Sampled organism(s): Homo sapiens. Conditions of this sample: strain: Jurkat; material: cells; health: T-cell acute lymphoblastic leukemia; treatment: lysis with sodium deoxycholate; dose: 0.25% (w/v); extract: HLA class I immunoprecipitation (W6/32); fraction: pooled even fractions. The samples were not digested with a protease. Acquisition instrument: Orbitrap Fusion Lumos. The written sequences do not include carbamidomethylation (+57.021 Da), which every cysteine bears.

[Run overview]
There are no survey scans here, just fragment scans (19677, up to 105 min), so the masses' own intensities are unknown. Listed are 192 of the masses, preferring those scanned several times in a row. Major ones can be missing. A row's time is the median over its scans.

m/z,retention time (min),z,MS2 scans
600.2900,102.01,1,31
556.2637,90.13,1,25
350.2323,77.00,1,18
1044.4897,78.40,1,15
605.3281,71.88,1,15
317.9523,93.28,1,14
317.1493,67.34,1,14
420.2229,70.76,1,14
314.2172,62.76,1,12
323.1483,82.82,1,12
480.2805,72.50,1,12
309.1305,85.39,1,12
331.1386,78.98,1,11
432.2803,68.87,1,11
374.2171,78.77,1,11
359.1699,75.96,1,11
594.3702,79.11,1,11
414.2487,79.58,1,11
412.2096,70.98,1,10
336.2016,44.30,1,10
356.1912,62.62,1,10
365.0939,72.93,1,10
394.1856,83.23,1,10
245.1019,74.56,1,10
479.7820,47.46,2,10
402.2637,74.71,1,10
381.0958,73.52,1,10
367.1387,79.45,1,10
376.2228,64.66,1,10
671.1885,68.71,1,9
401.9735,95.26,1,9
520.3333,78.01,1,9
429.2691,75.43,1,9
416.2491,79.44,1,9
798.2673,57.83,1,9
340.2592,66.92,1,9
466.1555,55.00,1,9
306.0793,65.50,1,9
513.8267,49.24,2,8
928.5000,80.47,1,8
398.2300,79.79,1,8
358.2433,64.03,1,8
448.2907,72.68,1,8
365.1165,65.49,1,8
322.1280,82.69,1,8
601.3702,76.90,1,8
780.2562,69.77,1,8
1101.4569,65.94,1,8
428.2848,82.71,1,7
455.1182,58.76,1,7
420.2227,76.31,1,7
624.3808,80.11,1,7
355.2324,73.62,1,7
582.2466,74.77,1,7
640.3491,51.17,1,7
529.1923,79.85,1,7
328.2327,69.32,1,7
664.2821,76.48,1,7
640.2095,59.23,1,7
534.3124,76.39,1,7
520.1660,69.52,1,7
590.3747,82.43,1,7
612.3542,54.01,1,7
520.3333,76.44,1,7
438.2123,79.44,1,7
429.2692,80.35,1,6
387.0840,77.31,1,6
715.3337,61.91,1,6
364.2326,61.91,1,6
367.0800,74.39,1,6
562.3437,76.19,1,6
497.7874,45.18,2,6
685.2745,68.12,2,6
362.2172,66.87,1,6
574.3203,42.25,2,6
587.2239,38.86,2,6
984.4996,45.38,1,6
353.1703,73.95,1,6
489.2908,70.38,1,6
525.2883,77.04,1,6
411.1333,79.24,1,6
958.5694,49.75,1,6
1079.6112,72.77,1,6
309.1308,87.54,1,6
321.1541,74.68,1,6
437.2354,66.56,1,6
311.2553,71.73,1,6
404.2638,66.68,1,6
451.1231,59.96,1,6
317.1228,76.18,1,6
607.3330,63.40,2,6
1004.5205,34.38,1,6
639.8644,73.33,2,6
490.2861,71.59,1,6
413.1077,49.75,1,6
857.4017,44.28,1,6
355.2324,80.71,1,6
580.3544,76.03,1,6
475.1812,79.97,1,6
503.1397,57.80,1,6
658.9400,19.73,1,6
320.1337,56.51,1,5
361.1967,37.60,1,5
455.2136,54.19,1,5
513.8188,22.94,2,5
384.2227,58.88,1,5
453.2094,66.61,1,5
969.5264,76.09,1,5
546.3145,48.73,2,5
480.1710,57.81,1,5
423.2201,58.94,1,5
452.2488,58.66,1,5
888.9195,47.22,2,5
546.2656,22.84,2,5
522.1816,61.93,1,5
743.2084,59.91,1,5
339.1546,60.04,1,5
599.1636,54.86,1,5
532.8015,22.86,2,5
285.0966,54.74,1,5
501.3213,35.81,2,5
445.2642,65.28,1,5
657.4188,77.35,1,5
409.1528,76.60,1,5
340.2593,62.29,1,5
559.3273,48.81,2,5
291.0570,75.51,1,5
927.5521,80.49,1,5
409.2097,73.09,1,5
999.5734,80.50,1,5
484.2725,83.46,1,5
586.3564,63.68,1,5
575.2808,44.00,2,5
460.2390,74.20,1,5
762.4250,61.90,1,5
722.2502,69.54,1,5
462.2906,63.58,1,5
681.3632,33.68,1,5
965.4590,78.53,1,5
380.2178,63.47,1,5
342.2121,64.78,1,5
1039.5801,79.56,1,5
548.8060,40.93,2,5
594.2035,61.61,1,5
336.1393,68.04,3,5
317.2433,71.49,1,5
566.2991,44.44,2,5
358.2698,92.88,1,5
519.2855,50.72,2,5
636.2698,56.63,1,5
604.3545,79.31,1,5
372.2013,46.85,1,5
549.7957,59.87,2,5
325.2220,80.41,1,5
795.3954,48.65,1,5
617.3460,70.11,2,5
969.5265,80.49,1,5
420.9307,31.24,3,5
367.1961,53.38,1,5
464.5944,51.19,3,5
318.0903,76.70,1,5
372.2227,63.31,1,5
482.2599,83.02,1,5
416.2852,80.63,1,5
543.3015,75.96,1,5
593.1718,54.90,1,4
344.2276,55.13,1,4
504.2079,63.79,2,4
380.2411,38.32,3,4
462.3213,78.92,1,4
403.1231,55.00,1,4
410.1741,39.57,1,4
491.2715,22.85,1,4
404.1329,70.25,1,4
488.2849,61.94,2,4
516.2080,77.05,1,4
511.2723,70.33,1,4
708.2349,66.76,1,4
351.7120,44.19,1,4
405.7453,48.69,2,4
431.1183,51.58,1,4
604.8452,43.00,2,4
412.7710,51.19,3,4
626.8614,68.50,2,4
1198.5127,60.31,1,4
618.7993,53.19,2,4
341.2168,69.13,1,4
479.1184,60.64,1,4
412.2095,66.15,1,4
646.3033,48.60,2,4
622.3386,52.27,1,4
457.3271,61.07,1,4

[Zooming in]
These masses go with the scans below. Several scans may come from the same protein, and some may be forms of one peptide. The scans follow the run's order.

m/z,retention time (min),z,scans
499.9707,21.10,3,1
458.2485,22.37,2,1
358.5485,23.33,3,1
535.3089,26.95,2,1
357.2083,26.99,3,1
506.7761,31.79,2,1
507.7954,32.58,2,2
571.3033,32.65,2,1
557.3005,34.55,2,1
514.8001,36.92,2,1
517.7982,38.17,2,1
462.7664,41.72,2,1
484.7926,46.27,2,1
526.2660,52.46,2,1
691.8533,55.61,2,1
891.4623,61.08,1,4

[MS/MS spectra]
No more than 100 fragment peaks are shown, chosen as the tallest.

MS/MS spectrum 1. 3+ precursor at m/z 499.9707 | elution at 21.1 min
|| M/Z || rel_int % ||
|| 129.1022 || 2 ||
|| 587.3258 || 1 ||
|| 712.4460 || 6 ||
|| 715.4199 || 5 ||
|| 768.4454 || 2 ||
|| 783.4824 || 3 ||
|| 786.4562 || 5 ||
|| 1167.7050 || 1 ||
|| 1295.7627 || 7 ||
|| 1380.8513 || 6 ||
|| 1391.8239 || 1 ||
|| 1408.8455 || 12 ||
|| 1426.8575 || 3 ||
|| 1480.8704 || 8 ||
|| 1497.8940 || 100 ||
Peptide candidates:
1. RKSTGGKAPRKQLA (90%)
Peaks accounted for: b6 (587.3258) | y6 (712.4460) | b7 (715.4199) | b8-H2O (768.4454) | y7 (783.4824) | b8 (786.4562) | b11 (1167.7050) | b12 (1295.7627) | a13 (1380.8513) | b13-NH3 (1391.8239) | b13 (1408.8455) | parent (1497.8940)

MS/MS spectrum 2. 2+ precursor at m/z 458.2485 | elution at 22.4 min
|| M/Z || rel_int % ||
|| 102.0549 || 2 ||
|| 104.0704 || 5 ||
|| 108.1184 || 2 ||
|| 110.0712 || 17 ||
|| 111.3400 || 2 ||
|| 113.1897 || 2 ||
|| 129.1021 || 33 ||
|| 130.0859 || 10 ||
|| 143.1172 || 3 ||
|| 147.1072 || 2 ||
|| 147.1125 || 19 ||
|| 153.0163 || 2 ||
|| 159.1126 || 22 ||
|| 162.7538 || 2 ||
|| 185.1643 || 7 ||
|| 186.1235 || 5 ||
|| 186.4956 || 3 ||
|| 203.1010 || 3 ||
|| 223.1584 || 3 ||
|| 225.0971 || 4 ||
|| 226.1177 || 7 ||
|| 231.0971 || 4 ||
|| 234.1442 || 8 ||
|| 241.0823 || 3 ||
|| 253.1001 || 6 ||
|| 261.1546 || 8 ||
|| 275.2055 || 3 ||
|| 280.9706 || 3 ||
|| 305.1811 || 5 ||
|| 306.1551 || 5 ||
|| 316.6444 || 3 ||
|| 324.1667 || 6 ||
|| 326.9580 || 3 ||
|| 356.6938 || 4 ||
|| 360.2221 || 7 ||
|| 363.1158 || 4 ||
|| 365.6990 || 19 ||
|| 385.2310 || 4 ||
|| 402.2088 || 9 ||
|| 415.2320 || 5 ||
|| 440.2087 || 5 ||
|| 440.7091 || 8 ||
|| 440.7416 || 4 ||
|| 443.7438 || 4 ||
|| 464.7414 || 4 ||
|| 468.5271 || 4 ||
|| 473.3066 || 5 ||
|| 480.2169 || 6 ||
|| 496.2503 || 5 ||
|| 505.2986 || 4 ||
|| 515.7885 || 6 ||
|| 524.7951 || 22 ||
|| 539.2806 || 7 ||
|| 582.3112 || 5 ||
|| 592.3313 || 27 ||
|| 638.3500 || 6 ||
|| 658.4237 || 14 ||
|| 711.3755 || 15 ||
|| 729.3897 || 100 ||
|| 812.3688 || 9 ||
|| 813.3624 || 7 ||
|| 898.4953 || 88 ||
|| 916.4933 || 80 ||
Peptide candidates:
1. SVHSSLASK (99%)
Peaks accounted for: immonium H (110.0712) | y1-H2O (129.1021) | y1-NH3 (130.0859) | y1 (147.1125) | a2 (159.1126) | y2 (234.1442) | y3 (305.1811) | b3 (324.1667) | b5-H2O (480.2169) | y5 (505.2986) | y6 (592.3313) | y7-H2O (711.3755) | y7 (729.3897)

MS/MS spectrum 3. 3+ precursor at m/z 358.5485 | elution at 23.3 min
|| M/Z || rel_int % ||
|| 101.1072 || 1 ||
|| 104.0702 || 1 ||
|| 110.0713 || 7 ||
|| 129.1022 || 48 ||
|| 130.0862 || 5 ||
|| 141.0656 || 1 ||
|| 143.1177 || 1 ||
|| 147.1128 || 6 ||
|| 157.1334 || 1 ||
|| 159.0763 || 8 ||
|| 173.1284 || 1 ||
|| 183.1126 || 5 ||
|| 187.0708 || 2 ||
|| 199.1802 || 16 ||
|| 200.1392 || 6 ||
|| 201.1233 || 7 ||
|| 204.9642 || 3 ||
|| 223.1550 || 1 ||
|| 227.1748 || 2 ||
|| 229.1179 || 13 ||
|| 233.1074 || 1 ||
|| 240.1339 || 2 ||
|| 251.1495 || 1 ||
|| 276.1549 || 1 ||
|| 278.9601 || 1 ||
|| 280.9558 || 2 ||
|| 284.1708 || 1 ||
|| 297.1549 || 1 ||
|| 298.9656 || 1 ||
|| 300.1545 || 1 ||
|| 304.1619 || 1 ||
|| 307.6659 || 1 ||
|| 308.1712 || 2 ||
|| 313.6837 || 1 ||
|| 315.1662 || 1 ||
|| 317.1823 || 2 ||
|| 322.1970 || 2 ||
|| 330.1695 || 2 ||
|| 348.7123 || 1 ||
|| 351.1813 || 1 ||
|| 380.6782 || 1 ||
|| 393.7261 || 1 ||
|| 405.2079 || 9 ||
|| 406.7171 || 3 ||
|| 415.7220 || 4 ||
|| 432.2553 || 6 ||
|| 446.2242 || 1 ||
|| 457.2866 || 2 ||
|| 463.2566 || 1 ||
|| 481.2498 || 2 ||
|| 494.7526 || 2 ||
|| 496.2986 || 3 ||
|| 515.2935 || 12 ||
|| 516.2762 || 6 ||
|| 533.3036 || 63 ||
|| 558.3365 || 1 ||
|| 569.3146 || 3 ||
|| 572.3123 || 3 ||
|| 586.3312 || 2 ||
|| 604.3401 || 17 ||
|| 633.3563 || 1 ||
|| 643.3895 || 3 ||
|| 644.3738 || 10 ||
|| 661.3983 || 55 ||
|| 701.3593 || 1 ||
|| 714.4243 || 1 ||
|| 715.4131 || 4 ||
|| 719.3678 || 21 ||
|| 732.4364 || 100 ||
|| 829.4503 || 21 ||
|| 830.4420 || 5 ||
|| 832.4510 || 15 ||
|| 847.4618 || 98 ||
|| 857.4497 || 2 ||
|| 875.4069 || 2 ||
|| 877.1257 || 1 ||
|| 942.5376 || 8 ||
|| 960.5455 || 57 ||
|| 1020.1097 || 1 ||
Peptide candidates:
1. ILDAKTREK (99%)
Peaks accounted for: immonium K (101.1072) | y1-H2O (129.1022) | y1-NH3 (130.0862) | y1 (147.1128) | int DA-CO (159.0763) | int DA (187.0708) | a2 (199.1802) | int AK (200.1392) | int LD-CO (201.1233) | b2 (227.1748) | int LD (229.1179) | y2 (276.1549) | int LDA (300.1545) | int DAK (315.1662) | y5-H2O++ (322.1970) | y7-NH3++ (415.7220) | y3 (432.2553) | int AKTR (457.2866) | y4-H2O (515.2935) | y4-NH3 (516.2762) | y4 (533.3036) | y5-H2O (643.3895) | y5-NH3 (644.3738) | y5 (661.3983) | y6-H2O (714.4243) | y6-NH3 (715.4131) | y6 (732.4364) | y7-H2O (829.4503) | y7-NH3 (830.4420) | y7 (847.4618) | y8-H2O (942.5376) | y8 (960.5455)

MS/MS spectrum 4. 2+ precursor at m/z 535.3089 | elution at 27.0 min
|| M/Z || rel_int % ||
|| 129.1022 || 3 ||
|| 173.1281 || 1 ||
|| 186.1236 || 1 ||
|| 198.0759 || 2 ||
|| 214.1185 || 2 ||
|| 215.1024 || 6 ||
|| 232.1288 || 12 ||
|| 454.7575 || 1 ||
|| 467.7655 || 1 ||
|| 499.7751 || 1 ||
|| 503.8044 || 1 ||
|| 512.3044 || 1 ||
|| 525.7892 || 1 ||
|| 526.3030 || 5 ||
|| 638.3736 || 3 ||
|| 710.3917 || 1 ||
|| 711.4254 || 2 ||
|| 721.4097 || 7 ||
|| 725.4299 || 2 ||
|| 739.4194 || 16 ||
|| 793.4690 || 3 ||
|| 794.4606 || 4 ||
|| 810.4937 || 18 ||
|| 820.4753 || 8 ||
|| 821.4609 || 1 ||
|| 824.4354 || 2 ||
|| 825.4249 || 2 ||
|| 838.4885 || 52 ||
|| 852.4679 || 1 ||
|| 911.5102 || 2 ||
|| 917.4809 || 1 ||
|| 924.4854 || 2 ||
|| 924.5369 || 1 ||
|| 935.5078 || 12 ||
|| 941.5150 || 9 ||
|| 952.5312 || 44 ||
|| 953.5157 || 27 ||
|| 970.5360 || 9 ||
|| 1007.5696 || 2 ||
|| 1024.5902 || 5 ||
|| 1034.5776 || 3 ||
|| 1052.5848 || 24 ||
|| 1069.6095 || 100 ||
Peptide candidates:
1. KPRAGQTVNV (99%)
Peaks accounted for: y2-H2O (214.1185) | y2-NH3 (215.1024) | y2 (232.1288) | b9-H2O++ (467.7655) | parent-H2O++ (526.3030) | b6 (638.3736) | a7 (711.4254) | b7-H2O (721.4097) | b7 (739.4194) | a8 (810.4937) | b8-H2O (820.4753) | b8-NH3 (821.4609) | b8 (838.4885) | y9-NH3 (924.4854) | a9 (924.5369) | b9-NH3 (935.5078) | y9 (941.5150) | b9 (952.5312) | parent (1069.6095)

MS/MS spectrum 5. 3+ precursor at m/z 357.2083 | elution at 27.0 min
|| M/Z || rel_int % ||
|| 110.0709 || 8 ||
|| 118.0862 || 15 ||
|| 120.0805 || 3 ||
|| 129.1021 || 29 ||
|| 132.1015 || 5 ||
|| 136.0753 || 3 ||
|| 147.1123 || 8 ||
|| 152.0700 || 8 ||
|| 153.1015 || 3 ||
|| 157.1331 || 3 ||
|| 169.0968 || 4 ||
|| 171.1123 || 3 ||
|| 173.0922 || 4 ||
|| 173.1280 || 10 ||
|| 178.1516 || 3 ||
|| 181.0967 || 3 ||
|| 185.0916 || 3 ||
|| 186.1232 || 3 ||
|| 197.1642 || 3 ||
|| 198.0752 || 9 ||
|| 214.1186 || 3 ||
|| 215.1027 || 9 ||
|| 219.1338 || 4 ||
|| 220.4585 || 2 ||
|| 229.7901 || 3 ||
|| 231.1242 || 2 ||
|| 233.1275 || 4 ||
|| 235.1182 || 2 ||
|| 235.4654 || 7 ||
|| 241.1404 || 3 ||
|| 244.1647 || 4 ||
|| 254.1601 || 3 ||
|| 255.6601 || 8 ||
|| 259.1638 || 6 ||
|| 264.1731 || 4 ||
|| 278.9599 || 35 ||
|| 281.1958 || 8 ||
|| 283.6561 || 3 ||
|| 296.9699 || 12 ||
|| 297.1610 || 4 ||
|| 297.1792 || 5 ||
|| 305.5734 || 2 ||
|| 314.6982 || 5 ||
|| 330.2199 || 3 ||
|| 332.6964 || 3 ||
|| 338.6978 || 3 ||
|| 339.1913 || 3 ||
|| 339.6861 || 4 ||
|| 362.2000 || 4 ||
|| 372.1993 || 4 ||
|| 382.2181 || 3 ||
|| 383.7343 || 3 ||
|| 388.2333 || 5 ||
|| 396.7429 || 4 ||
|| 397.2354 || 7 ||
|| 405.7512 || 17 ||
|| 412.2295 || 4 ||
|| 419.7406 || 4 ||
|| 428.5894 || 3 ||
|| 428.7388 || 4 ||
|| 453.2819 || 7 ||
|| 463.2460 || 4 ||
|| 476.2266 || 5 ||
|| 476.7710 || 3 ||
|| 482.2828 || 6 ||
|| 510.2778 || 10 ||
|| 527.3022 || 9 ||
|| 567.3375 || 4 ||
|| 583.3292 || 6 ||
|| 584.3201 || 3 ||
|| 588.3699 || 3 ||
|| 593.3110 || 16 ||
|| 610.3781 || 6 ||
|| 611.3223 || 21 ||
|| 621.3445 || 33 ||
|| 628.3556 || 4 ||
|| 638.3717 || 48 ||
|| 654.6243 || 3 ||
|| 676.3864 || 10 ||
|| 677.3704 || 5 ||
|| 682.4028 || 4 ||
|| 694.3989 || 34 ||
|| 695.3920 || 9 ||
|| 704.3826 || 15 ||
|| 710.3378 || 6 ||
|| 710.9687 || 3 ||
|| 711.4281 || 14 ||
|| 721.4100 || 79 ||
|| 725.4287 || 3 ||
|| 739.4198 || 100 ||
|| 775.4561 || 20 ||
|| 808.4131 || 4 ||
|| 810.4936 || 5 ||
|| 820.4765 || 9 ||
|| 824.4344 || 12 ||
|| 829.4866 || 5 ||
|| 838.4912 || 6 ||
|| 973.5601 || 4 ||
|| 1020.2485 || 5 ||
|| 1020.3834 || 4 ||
The same neutral mass as scan 4, at another charge and at about the same time. The peaks in common include that scan's b6, b7 and b8.
Peptide candidates:
1. KPRAGQTVNV (99%)
Peaks accounted for: y1 (118.0862) | y2-H2O (214.1186) | y2-NH3 (215.1027) | b5++ (255.6601) | int PRAG (382.2181) | b9++ (476.7710) | int PRAGQ (510.2778) | a6 (610.3781) | int PRAGQT (611.3223) | b6-NH3 (621.3445) | b6 (638.3717) | a7 (711.4281) | b7-H2O (721.4100) | b7 (739.4198) | a8 (810.4936) | b8-H2O (820.4765) | b8 (838.4912)

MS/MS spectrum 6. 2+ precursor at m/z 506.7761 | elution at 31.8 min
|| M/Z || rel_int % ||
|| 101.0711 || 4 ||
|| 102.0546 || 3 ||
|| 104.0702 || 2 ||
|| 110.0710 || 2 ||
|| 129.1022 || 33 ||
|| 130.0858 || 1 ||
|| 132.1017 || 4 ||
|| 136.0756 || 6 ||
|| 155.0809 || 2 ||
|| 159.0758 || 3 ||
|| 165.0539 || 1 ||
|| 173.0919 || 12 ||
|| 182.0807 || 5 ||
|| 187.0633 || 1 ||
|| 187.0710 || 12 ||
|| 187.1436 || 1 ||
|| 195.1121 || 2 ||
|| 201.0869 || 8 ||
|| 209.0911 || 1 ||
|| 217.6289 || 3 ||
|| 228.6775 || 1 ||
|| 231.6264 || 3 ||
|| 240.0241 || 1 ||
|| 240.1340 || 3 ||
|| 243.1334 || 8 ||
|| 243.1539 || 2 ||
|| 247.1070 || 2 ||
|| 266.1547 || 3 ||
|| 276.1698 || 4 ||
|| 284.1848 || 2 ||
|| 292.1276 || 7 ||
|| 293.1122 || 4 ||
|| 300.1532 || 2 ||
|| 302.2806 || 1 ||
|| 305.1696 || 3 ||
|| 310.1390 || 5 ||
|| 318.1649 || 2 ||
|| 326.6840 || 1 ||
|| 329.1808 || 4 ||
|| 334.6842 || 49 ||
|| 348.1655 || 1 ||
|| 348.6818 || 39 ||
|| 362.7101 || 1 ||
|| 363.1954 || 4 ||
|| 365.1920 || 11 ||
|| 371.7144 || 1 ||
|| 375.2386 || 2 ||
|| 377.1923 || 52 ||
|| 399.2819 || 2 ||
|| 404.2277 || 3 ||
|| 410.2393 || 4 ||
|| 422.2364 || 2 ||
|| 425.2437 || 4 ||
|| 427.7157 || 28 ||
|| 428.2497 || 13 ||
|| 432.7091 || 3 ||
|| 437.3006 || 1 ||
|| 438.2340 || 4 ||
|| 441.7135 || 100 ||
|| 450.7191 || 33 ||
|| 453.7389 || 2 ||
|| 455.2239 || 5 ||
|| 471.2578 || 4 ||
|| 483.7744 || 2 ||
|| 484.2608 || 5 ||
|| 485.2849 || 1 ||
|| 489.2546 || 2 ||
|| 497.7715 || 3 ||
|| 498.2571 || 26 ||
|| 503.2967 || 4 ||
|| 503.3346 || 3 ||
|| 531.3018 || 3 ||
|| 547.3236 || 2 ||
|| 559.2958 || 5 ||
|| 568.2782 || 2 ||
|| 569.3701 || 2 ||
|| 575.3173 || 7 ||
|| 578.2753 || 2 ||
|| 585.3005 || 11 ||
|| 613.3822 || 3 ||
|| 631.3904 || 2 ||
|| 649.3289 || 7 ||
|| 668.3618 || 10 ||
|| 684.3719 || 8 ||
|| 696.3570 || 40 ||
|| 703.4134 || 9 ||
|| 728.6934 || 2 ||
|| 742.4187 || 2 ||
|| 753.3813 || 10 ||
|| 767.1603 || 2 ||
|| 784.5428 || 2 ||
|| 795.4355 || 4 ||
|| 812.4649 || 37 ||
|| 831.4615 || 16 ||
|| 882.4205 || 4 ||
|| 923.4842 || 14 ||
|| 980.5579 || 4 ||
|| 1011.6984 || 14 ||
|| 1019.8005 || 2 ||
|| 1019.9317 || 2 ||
Peptide candidates:
1. AEKVFKQY (99%)
Peaks accounted for: immonium Q (101.0711) | immonium E (102.0546) | immonium Y (136.0756) | a2 (173.0919) | y1 (182.0807) | b2 (201.0869) | y2-H2O (292.1276) | y2-NH3 (293.1122) | y2 (310.1390) | b3 (329.1808) | int KVF (375.2386) | int FKQ (404.2277) | b4-H2O (410.2393) | b4 (428.2497) | y3 (438.2340) | y7++ (471.2578) | parent-H2O++ (497.7715) | parent-NH3++ (498.2571) | int VFKQ (503.2967) | int KVFK (503.3346) | a5 (547.3236) | y4-NH3 (568.2782) | b5 (575.3173) | y4 (585.3005) | y5 (684.3719) | b6 (703.4134) | y6-NH3 (795.4355) | y6 (812.4649)

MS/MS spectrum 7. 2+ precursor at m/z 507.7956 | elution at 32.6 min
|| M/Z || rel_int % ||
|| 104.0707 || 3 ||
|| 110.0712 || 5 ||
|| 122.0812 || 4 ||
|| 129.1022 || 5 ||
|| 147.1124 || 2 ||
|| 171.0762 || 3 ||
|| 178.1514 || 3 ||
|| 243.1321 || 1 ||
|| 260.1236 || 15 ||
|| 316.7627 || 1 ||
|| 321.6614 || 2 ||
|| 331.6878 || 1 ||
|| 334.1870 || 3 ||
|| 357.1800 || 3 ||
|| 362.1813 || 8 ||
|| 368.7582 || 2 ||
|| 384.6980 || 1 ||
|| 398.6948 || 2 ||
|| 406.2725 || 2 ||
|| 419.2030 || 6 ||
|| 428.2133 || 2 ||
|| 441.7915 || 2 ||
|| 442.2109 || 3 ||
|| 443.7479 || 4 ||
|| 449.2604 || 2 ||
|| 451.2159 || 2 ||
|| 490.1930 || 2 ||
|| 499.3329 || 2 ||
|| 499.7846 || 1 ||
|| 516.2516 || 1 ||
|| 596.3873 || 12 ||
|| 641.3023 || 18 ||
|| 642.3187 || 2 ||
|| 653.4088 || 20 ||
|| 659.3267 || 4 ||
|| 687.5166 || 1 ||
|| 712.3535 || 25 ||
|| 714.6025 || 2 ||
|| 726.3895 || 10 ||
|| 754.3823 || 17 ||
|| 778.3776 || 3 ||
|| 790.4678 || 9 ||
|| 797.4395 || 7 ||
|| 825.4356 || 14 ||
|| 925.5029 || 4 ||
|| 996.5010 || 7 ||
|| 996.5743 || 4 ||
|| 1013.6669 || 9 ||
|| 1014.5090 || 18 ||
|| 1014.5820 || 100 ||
Peptide candidates:
1. [-17.0265]-QLHGPPRVK (99%)
Peaks accounted for: immonium H (110.0712) | y1-H2O (129.1022) | y1 (147.1124) | a3 (334.1870) | b3 (362.1813) | b4 (419.2030) | y4 (499.3329) | b5 (516.2516) | y5 (596.3873) | y6 (653.4088) | y7 (790.4678) | parent (1014.5820)

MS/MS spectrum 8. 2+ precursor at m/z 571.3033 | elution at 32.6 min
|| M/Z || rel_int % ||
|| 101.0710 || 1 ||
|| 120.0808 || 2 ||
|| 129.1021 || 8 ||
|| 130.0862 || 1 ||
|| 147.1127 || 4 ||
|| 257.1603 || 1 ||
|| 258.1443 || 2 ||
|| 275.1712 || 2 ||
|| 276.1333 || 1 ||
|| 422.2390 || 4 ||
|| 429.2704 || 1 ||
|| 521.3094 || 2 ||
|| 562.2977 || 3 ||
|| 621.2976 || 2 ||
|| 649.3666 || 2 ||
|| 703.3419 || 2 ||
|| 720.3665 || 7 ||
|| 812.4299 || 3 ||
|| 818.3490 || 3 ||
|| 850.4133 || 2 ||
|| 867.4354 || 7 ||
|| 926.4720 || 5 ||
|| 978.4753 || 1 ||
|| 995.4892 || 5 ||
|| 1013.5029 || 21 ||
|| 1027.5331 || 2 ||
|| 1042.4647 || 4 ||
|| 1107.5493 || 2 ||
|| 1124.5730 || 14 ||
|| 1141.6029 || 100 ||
Peptide candidates:
1. KSNYQVFQK (99%)
Peaks accounted for: immonium Q (101.0710) | immonium F (120.0808) | y1-H2O (129.1021) | y1-NH3 (130.0862) | y1 (147.1127) | y2-H2O (257.1603) | y2-NH3 (258.1443) | y2 (275.1712) | y3 (422.2390) | y4 (521.3094) | parent-H2O++ (562.2977) | b5 (621.2976) | y5 (649.3666) | b6-NH3 (703.3419) | b6 (720.3665) | y6 (812.4299) | b7-NH3 (850.4133) | b7 (867.4354) | y7 (926.4720) | b8-NH3 (978.4753) | b8 (995.4892) | y8 (1013.5029) | parent (1141.6029)

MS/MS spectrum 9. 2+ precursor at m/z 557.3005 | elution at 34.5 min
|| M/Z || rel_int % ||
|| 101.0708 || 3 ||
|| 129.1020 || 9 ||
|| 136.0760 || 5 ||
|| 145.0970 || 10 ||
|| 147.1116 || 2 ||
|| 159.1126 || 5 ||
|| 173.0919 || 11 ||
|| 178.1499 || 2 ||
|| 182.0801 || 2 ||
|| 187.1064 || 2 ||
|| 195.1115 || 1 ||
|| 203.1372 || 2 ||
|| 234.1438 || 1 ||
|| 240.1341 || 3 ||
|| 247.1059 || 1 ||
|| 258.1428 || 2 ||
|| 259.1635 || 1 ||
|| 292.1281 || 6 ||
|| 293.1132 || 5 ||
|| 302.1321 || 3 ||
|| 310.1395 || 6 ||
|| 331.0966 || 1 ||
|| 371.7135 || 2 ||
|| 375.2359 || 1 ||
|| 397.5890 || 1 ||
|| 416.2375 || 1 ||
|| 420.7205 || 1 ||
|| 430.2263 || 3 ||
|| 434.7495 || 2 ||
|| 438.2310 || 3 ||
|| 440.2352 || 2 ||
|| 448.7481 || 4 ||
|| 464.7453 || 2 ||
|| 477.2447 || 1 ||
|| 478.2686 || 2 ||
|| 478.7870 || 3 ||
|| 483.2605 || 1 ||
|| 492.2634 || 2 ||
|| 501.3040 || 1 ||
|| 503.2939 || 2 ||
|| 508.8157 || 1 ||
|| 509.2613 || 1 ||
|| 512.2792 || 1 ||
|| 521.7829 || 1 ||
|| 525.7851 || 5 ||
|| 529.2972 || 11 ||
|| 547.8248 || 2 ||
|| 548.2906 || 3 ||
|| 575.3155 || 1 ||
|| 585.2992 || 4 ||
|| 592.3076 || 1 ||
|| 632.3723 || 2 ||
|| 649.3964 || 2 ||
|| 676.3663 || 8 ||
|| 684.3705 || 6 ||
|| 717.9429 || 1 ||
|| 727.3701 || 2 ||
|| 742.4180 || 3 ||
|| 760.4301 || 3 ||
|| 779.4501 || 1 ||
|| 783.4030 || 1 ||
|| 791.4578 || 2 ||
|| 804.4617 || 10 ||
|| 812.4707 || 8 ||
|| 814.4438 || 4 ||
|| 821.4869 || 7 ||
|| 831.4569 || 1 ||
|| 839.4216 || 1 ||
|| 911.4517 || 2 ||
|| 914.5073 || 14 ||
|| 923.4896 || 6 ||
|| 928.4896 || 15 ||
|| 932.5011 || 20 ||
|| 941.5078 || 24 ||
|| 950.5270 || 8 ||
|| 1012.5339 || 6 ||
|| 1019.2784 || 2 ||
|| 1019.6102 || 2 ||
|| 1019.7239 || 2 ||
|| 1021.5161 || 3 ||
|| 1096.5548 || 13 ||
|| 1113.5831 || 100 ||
Against scan 6, the neutral mass is about 101.05 Da heavier. Shared peaks include that scan's y1, y2, y3, y4, y5 and y6. Moved by the same mass: scan 6's b2 to 302.1321 (b3 here), b3 to 430.2263 (b4 here), b4 to 529.2972 (b5 here), b5 to 676.3663 (b6 here), b6 to 804.4617 (b7 here).
Peptide candidates:
1. TAEKVFKQY (99%)
Peaks accounted for: immonium Q (101.0708) | immonium Y (136.0760) | a2 (145.0970) | b2 (173.0919) | y1 (182.0801) | y2-H2O (292.1281) | y2-NH3 (293.1132) | b3 (302.1321) | y2 (310.1395) | int KVF (375.2359) | b4 (430.2263) | y3 (438.2310) | a5 (501.3040) | int VFKQ (503.2939) | b5-NH3 (512.2792) | b5 (529.2972) | parent-H2O++ (548.2906) | y4 (585.2992) | b6 (676.3663) | y5 (684.3705) | b7 (804.4617) | y6 (812.4707) | b8-H2O (914.5073) | y7-H2O (923.4896) | y7 (941.5078) | y8 (1012.5339)

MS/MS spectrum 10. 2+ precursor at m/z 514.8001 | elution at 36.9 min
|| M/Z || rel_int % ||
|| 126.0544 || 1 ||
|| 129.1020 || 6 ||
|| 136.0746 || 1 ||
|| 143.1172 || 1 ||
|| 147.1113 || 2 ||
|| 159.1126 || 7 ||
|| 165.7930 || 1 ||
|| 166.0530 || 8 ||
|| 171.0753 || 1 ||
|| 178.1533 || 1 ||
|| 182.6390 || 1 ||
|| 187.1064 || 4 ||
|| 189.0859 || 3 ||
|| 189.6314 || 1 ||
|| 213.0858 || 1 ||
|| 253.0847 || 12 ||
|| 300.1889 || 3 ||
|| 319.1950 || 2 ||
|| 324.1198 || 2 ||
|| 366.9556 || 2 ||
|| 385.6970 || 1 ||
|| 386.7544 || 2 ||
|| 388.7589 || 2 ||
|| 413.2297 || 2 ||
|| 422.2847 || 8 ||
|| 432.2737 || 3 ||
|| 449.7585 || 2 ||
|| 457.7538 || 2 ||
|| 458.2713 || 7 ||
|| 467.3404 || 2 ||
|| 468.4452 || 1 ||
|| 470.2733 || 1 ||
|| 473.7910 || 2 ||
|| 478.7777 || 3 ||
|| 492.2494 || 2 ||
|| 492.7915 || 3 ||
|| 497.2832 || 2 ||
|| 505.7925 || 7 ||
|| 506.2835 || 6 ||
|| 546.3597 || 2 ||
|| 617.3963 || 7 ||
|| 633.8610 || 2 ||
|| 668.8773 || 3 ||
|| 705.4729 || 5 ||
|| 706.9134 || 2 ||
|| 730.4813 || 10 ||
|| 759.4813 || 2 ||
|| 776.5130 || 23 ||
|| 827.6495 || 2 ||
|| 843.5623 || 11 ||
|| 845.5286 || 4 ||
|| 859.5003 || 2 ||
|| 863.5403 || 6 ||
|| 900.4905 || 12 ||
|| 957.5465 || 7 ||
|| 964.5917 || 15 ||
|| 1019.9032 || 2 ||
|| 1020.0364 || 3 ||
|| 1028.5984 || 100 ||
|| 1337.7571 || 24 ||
Peptide candidates:
1. KPRLPLASM[+15.9949] (99%)
Peaks accounted for: y1 (166.0530) | y2-CH4SO (189.0859) | y2 (253.0847) | y3 (324.1198) | b7++ (388.7589) | b8++ (432.2737) | parent-H2O++ (505.7925) | parent-NH3++ (506.2835) | b6 (705.4729) | b7-NH3 (759.4813) | b7 (776.5130) | b8-H2O (845.5286) | b8 (863.5403) | y8 (900.4905)
Probable co-eluting peptide: SVIIAKVTAK, 2+, precursor 515.34. Ions: y1 (147.1113) | b2 (187.1064) | b3 (300.1889) | y3 (319.1950) | y5 (546.3597) | y6 (617.3963) | y7 (730.4813) | y8 (843.5623)

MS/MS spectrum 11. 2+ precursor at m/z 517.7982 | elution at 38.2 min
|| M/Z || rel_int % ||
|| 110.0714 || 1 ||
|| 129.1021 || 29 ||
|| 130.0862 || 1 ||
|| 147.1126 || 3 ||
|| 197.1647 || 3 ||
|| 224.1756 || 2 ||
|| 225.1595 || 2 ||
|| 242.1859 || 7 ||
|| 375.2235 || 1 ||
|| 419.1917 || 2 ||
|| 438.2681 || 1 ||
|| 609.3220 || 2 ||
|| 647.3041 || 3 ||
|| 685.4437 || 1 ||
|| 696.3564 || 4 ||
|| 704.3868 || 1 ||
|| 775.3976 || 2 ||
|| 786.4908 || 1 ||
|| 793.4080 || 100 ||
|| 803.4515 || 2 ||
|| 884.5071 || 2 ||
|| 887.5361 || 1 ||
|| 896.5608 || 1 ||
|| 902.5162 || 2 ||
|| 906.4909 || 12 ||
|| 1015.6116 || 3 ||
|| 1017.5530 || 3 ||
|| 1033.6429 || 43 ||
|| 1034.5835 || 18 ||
Peptide candidates:
1. KLPSSFVEK (99%)
Peaks accounted for: y1-H2O (129.1021) | y1-NH3 (130.0862) | y1 (147.1126) | b2-H2O (224.1756) | b2-NH3 (225.1595) | b2 (242.1859) | y3 (375.2235) | int PSSF (419.1917) | y5 (609.3220) | int PSSFVE (647.3041) | y6 (696.3564) | y7-H2O (775.3976) | y7 (793.4080) | y8 (906.4909) | parent (1034.5835)

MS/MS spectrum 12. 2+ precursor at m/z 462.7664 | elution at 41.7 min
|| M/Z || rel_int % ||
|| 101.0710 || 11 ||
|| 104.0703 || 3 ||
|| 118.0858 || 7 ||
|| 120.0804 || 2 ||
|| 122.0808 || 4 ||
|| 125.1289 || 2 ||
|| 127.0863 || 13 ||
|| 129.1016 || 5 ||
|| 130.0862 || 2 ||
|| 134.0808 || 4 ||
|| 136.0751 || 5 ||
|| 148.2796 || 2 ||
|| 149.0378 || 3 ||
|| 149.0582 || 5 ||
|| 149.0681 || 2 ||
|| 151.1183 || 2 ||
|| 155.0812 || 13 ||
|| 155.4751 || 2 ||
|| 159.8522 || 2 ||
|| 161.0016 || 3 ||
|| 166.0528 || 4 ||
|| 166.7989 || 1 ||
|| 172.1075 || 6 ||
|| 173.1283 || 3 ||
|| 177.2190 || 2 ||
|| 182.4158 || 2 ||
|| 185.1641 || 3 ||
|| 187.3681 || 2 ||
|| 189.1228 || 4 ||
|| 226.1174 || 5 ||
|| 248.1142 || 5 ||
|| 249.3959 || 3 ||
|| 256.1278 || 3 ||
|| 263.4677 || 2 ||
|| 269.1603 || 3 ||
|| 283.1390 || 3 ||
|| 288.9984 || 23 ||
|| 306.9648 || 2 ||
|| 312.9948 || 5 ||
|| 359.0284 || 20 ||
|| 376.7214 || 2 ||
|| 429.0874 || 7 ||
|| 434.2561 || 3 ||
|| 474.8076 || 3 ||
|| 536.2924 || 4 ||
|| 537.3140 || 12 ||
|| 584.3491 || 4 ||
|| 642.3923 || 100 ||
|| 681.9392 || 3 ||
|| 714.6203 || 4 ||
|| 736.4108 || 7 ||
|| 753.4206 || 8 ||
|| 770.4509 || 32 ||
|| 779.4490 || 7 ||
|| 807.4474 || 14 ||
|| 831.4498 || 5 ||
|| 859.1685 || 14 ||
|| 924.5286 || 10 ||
Peptide candidates:
1. GPQPRLSAV (99%)
Peaks accounted for: immonium Q (101.0710) | y1 (118.0858) | a2 (127.0863) | b2 (155.0812) | y2 (189.1228) | int PQ (226.1174) | b3 (283.1390) | y7-H2O++ (376.7214) | y8++ (434.2561) | b5 (536.2924) | y6 (642.3923) | b7 (736.4108) | y7-NH3 (753.4206) | y7 (770.4509) | a8 (779.4490) | b8 (807.4474) | parent (924.5286)

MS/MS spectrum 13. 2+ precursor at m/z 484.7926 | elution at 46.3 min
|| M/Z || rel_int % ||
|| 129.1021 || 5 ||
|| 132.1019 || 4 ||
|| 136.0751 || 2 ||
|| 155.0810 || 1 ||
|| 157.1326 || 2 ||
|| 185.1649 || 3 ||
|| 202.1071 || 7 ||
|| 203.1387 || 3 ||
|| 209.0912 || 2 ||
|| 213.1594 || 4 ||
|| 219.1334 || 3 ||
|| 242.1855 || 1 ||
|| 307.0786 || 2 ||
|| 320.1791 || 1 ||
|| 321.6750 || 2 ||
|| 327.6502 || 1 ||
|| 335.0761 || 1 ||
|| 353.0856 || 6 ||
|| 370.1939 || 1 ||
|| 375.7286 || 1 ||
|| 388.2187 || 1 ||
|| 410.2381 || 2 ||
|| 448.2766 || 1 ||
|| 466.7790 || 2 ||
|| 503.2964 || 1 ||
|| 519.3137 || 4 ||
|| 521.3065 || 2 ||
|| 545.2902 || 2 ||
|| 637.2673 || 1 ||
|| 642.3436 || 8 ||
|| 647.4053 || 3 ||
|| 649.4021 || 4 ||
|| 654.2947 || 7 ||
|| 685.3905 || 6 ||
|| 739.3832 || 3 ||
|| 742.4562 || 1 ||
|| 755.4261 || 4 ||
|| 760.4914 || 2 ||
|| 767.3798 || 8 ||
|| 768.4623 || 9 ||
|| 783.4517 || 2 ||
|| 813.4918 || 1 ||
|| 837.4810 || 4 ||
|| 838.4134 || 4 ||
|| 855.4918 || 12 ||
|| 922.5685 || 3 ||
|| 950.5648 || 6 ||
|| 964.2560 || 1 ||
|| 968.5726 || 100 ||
Peptide candidates:
1. [-17.0265]-QPLKAKTSL (90%)
Peaks accounted for: y1 (132.1019) | b2 (209.0912) | y2 (219.1334) | y3 (320.1791) | b7++ (375.7286) | b8-H2O++ (410.2381) | y4 (448.2766) | b5-H2O (503.2964) | y5 (519.3137) | b5 (521.3065) | y6 (647.4053) | b6 (649.4021) | y7 (760.4914) | b8 (837.4810) | parent (968.5726)

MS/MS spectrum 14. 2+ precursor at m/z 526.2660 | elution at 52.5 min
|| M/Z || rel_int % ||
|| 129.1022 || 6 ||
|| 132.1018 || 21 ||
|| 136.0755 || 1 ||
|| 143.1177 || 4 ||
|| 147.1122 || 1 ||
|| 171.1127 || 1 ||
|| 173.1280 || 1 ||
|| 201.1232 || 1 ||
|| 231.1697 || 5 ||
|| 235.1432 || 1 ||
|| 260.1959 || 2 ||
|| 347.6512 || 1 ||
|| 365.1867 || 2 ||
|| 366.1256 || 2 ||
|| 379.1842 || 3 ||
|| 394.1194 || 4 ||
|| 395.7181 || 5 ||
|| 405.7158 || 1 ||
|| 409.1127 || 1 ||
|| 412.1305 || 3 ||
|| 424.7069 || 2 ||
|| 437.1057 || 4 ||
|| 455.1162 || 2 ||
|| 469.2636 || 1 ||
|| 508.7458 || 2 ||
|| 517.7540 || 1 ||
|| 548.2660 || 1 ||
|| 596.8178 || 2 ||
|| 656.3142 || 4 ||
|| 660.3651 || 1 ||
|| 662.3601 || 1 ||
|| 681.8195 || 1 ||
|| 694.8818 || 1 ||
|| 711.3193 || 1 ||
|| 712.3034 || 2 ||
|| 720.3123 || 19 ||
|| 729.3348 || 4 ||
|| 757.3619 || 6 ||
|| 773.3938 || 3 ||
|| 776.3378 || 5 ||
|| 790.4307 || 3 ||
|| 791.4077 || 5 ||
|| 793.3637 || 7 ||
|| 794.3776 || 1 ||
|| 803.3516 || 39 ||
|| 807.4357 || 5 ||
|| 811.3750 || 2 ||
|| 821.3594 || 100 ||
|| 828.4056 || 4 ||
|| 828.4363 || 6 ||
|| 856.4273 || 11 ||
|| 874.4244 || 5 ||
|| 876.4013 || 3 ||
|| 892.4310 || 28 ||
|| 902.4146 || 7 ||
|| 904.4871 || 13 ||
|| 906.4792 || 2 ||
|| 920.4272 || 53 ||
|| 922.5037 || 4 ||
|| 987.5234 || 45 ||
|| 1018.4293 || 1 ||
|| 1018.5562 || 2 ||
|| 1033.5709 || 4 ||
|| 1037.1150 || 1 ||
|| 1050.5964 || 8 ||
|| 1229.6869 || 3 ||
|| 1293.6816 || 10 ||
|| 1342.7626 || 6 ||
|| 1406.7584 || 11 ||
Peptide candidates:
1. M[+15.9949]PFRGDTVI (99%)
Peaks accounted for: y1 (132.1018) | int TV-CO (173.1280) | int TV (201.1232) | y2 (231.1697) | parent-NH3++ (517.7540) | b4 (548.2660) | b6-CH4SO (656.3142) | y6 (660.3651) | b6 (720.3123) | b7-CH4SO (757.3619) | a7 (793.3637) | b7-H2O (803.3516) | y7 (807.4357) | b7 (821.3594) | b8-CH4SO (856.4273) | a8 (892.4310) | b8-H2O (902.4146) | y8 (904.4871) | b8 (920.4272)

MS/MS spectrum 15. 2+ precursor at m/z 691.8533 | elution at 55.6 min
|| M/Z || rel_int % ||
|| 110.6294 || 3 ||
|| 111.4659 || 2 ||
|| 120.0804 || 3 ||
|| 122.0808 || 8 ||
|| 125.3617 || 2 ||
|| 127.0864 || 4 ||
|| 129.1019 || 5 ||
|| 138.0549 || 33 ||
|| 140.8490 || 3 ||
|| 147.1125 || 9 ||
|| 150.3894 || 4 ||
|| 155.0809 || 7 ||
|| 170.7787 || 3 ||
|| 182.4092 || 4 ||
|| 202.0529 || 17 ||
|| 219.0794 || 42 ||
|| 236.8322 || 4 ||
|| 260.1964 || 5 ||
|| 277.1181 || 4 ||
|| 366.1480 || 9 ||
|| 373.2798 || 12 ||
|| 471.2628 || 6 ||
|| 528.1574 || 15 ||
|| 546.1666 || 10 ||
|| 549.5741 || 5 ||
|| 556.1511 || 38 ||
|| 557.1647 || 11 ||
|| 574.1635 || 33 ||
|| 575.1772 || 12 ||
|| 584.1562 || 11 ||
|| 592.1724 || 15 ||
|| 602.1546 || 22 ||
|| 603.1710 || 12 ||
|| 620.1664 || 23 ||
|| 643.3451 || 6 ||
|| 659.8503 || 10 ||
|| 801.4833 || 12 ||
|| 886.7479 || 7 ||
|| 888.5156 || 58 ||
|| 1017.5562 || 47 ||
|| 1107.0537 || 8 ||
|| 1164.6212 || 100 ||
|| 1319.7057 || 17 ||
Peptide candidates:
1. AM[+15.9949]FESSQNVLLK (99%)
Peaks accounted for: immonium F (120.0804) | y1-H2O (129.1019) | y1 (147.1125) | b2-CH4SO (155.0809) | b2 (219.0794) | y2 (260.1964) | int FE (277.1181) | b3 (366.1480) | y3 (373.2798) | parent-CH4SO++ (659.8503) | y7 (801.4833) | y8 (888.5156) | y9 (1017.5562) | y10 (1164.6212)

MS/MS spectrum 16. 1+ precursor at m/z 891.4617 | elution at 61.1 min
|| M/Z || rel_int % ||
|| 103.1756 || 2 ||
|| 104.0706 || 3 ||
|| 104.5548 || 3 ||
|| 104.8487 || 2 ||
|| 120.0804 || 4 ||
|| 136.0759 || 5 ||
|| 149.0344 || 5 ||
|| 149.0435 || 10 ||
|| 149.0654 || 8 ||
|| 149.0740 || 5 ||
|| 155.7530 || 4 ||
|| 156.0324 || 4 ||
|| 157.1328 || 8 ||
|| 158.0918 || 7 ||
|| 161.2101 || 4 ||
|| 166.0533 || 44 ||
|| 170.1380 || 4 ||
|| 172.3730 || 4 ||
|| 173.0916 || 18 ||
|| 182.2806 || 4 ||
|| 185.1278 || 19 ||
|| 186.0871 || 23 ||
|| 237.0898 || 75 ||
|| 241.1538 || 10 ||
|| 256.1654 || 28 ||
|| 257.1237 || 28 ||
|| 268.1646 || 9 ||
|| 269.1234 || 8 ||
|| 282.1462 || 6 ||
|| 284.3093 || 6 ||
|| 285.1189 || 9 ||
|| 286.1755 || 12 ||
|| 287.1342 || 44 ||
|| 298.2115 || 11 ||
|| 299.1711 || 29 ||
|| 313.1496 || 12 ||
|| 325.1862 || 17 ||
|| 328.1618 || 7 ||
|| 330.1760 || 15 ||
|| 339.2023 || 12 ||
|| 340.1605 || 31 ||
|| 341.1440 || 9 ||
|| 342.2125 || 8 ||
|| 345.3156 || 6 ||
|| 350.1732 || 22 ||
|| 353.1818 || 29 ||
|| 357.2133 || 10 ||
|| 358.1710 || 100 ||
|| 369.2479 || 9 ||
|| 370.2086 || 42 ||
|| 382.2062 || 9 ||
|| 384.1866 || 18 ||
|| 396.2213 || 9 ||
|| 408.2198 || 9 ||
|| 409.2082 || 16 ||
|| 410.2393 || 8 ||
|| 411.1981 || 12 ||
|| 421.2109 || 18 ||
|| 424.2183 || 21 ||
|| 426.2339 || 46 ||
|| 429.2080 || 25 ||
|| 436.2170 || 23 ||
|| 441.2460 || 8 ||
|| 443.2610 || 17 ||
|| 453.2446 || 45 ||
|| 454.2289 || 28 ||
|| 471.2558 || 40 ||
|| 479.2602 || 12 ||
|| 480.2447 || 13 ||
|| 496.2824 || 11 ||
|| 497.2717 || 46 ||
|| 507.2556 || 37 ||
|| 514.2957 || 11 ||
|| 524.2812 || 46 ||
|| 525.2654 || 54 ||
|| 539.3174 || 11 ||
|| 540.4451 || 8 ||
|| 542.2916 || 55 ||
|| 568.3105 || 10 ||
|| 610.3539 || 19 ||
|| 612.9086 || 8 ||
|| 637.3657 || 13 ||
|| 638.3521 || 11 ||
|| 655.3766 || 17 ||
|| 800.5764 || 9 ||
Peptide candidates:
1. TANALALAM[+15.9949] (99%)
Peaks accounted for: int AL-CO (157.1328) | int AN-CO (158.0918) | y1 (166.0533) | b2 (173.0916) | int AL (185.1278) | int AN (186.0871) | y2 (237.0898) | int ALA (256.1654) | int ANA (257.1237) | y3-CH4SO (286.1755) | b3 (287.1342) | int LAL (298.2115) | int NAL (299.1711) | a4 (330.1760) | b4-H2O (340.1605) | b4-NH3 (341.1440) | y3 (350.1732) | y4-CH4SO (357.2133) | b4 (358.1710) | int ALAL (369.2479) | int ANAL (370.2086) | y4 (421.2109) | a5 (443.2610) | b5-H2O (453.2446) | b5-NH3 (454.2289) | b5 (471.2558) | a6 (514.2957) | b6-H2O (524.2812) | b6-NH3 (525.2654) | b6 (542.2916) | b7-H2O (637.3657) | b7-NH3 (638.3521) | b7 (655.3766)

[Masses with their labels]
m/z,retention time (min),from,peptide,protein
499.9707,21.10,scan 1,RKSTGGKAPRKQLA,H3-3A (or a close relative)
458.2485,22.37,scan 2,SVHSSLASK,BUB1
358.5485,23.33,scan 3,ILDAKTREK,TECR
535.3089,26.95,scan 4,KPRAGQTVNV,CLSPN
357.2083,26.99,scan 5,KPRAGQTVNV,CLSPN
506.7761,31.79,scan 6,AEKVFKQY,"spg of Streptococcus sp., a contaminant"
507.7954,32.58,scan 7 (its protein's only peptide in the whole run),[-17.0265]-QLHGPPRVK,BSG (rests on one peptide)
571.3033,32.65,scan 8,KSNYQVFQK,MED27
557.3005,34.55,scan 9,TAEKVFKQY,"spg of Streptococcus sp., a contaminant"
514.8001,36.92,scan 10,KPRLPLASM[+15.9949],CLSPN
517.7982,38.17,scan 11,KLPSSFVEK,SMG1
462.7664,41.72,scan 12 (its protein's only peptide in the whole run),GPQPRLSAV,TEDC2 (rests on one peptide)
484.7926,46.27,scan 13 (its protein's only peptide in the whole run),[-17.0265]-QPLKAKTSL,TKFC (rests on one peptide)
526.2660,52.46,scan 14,M[+15.9949]PFRGDTVI,TBCD
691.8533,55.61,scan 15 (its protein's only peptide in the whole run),AM[+15.9949]FESSQNVLLK,XPO4 (rests on one peptide)
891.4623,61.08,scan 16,TANALALAM[+15.9949],PSMB6

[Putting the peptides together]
- Scans 4, 5 and 10: 2 peptides of Claspin (CLSPN, Q9HAW4). These scans cover residues 544-553 and 891-899 of its 1339 residues.
- Scans 6 and 9: 2 peptides of Immunoglobulin G-binding protein G (spg, P06654, Streptococcus sp.), a common contaminant. These scans cover residues 251-259 of its 448 residues.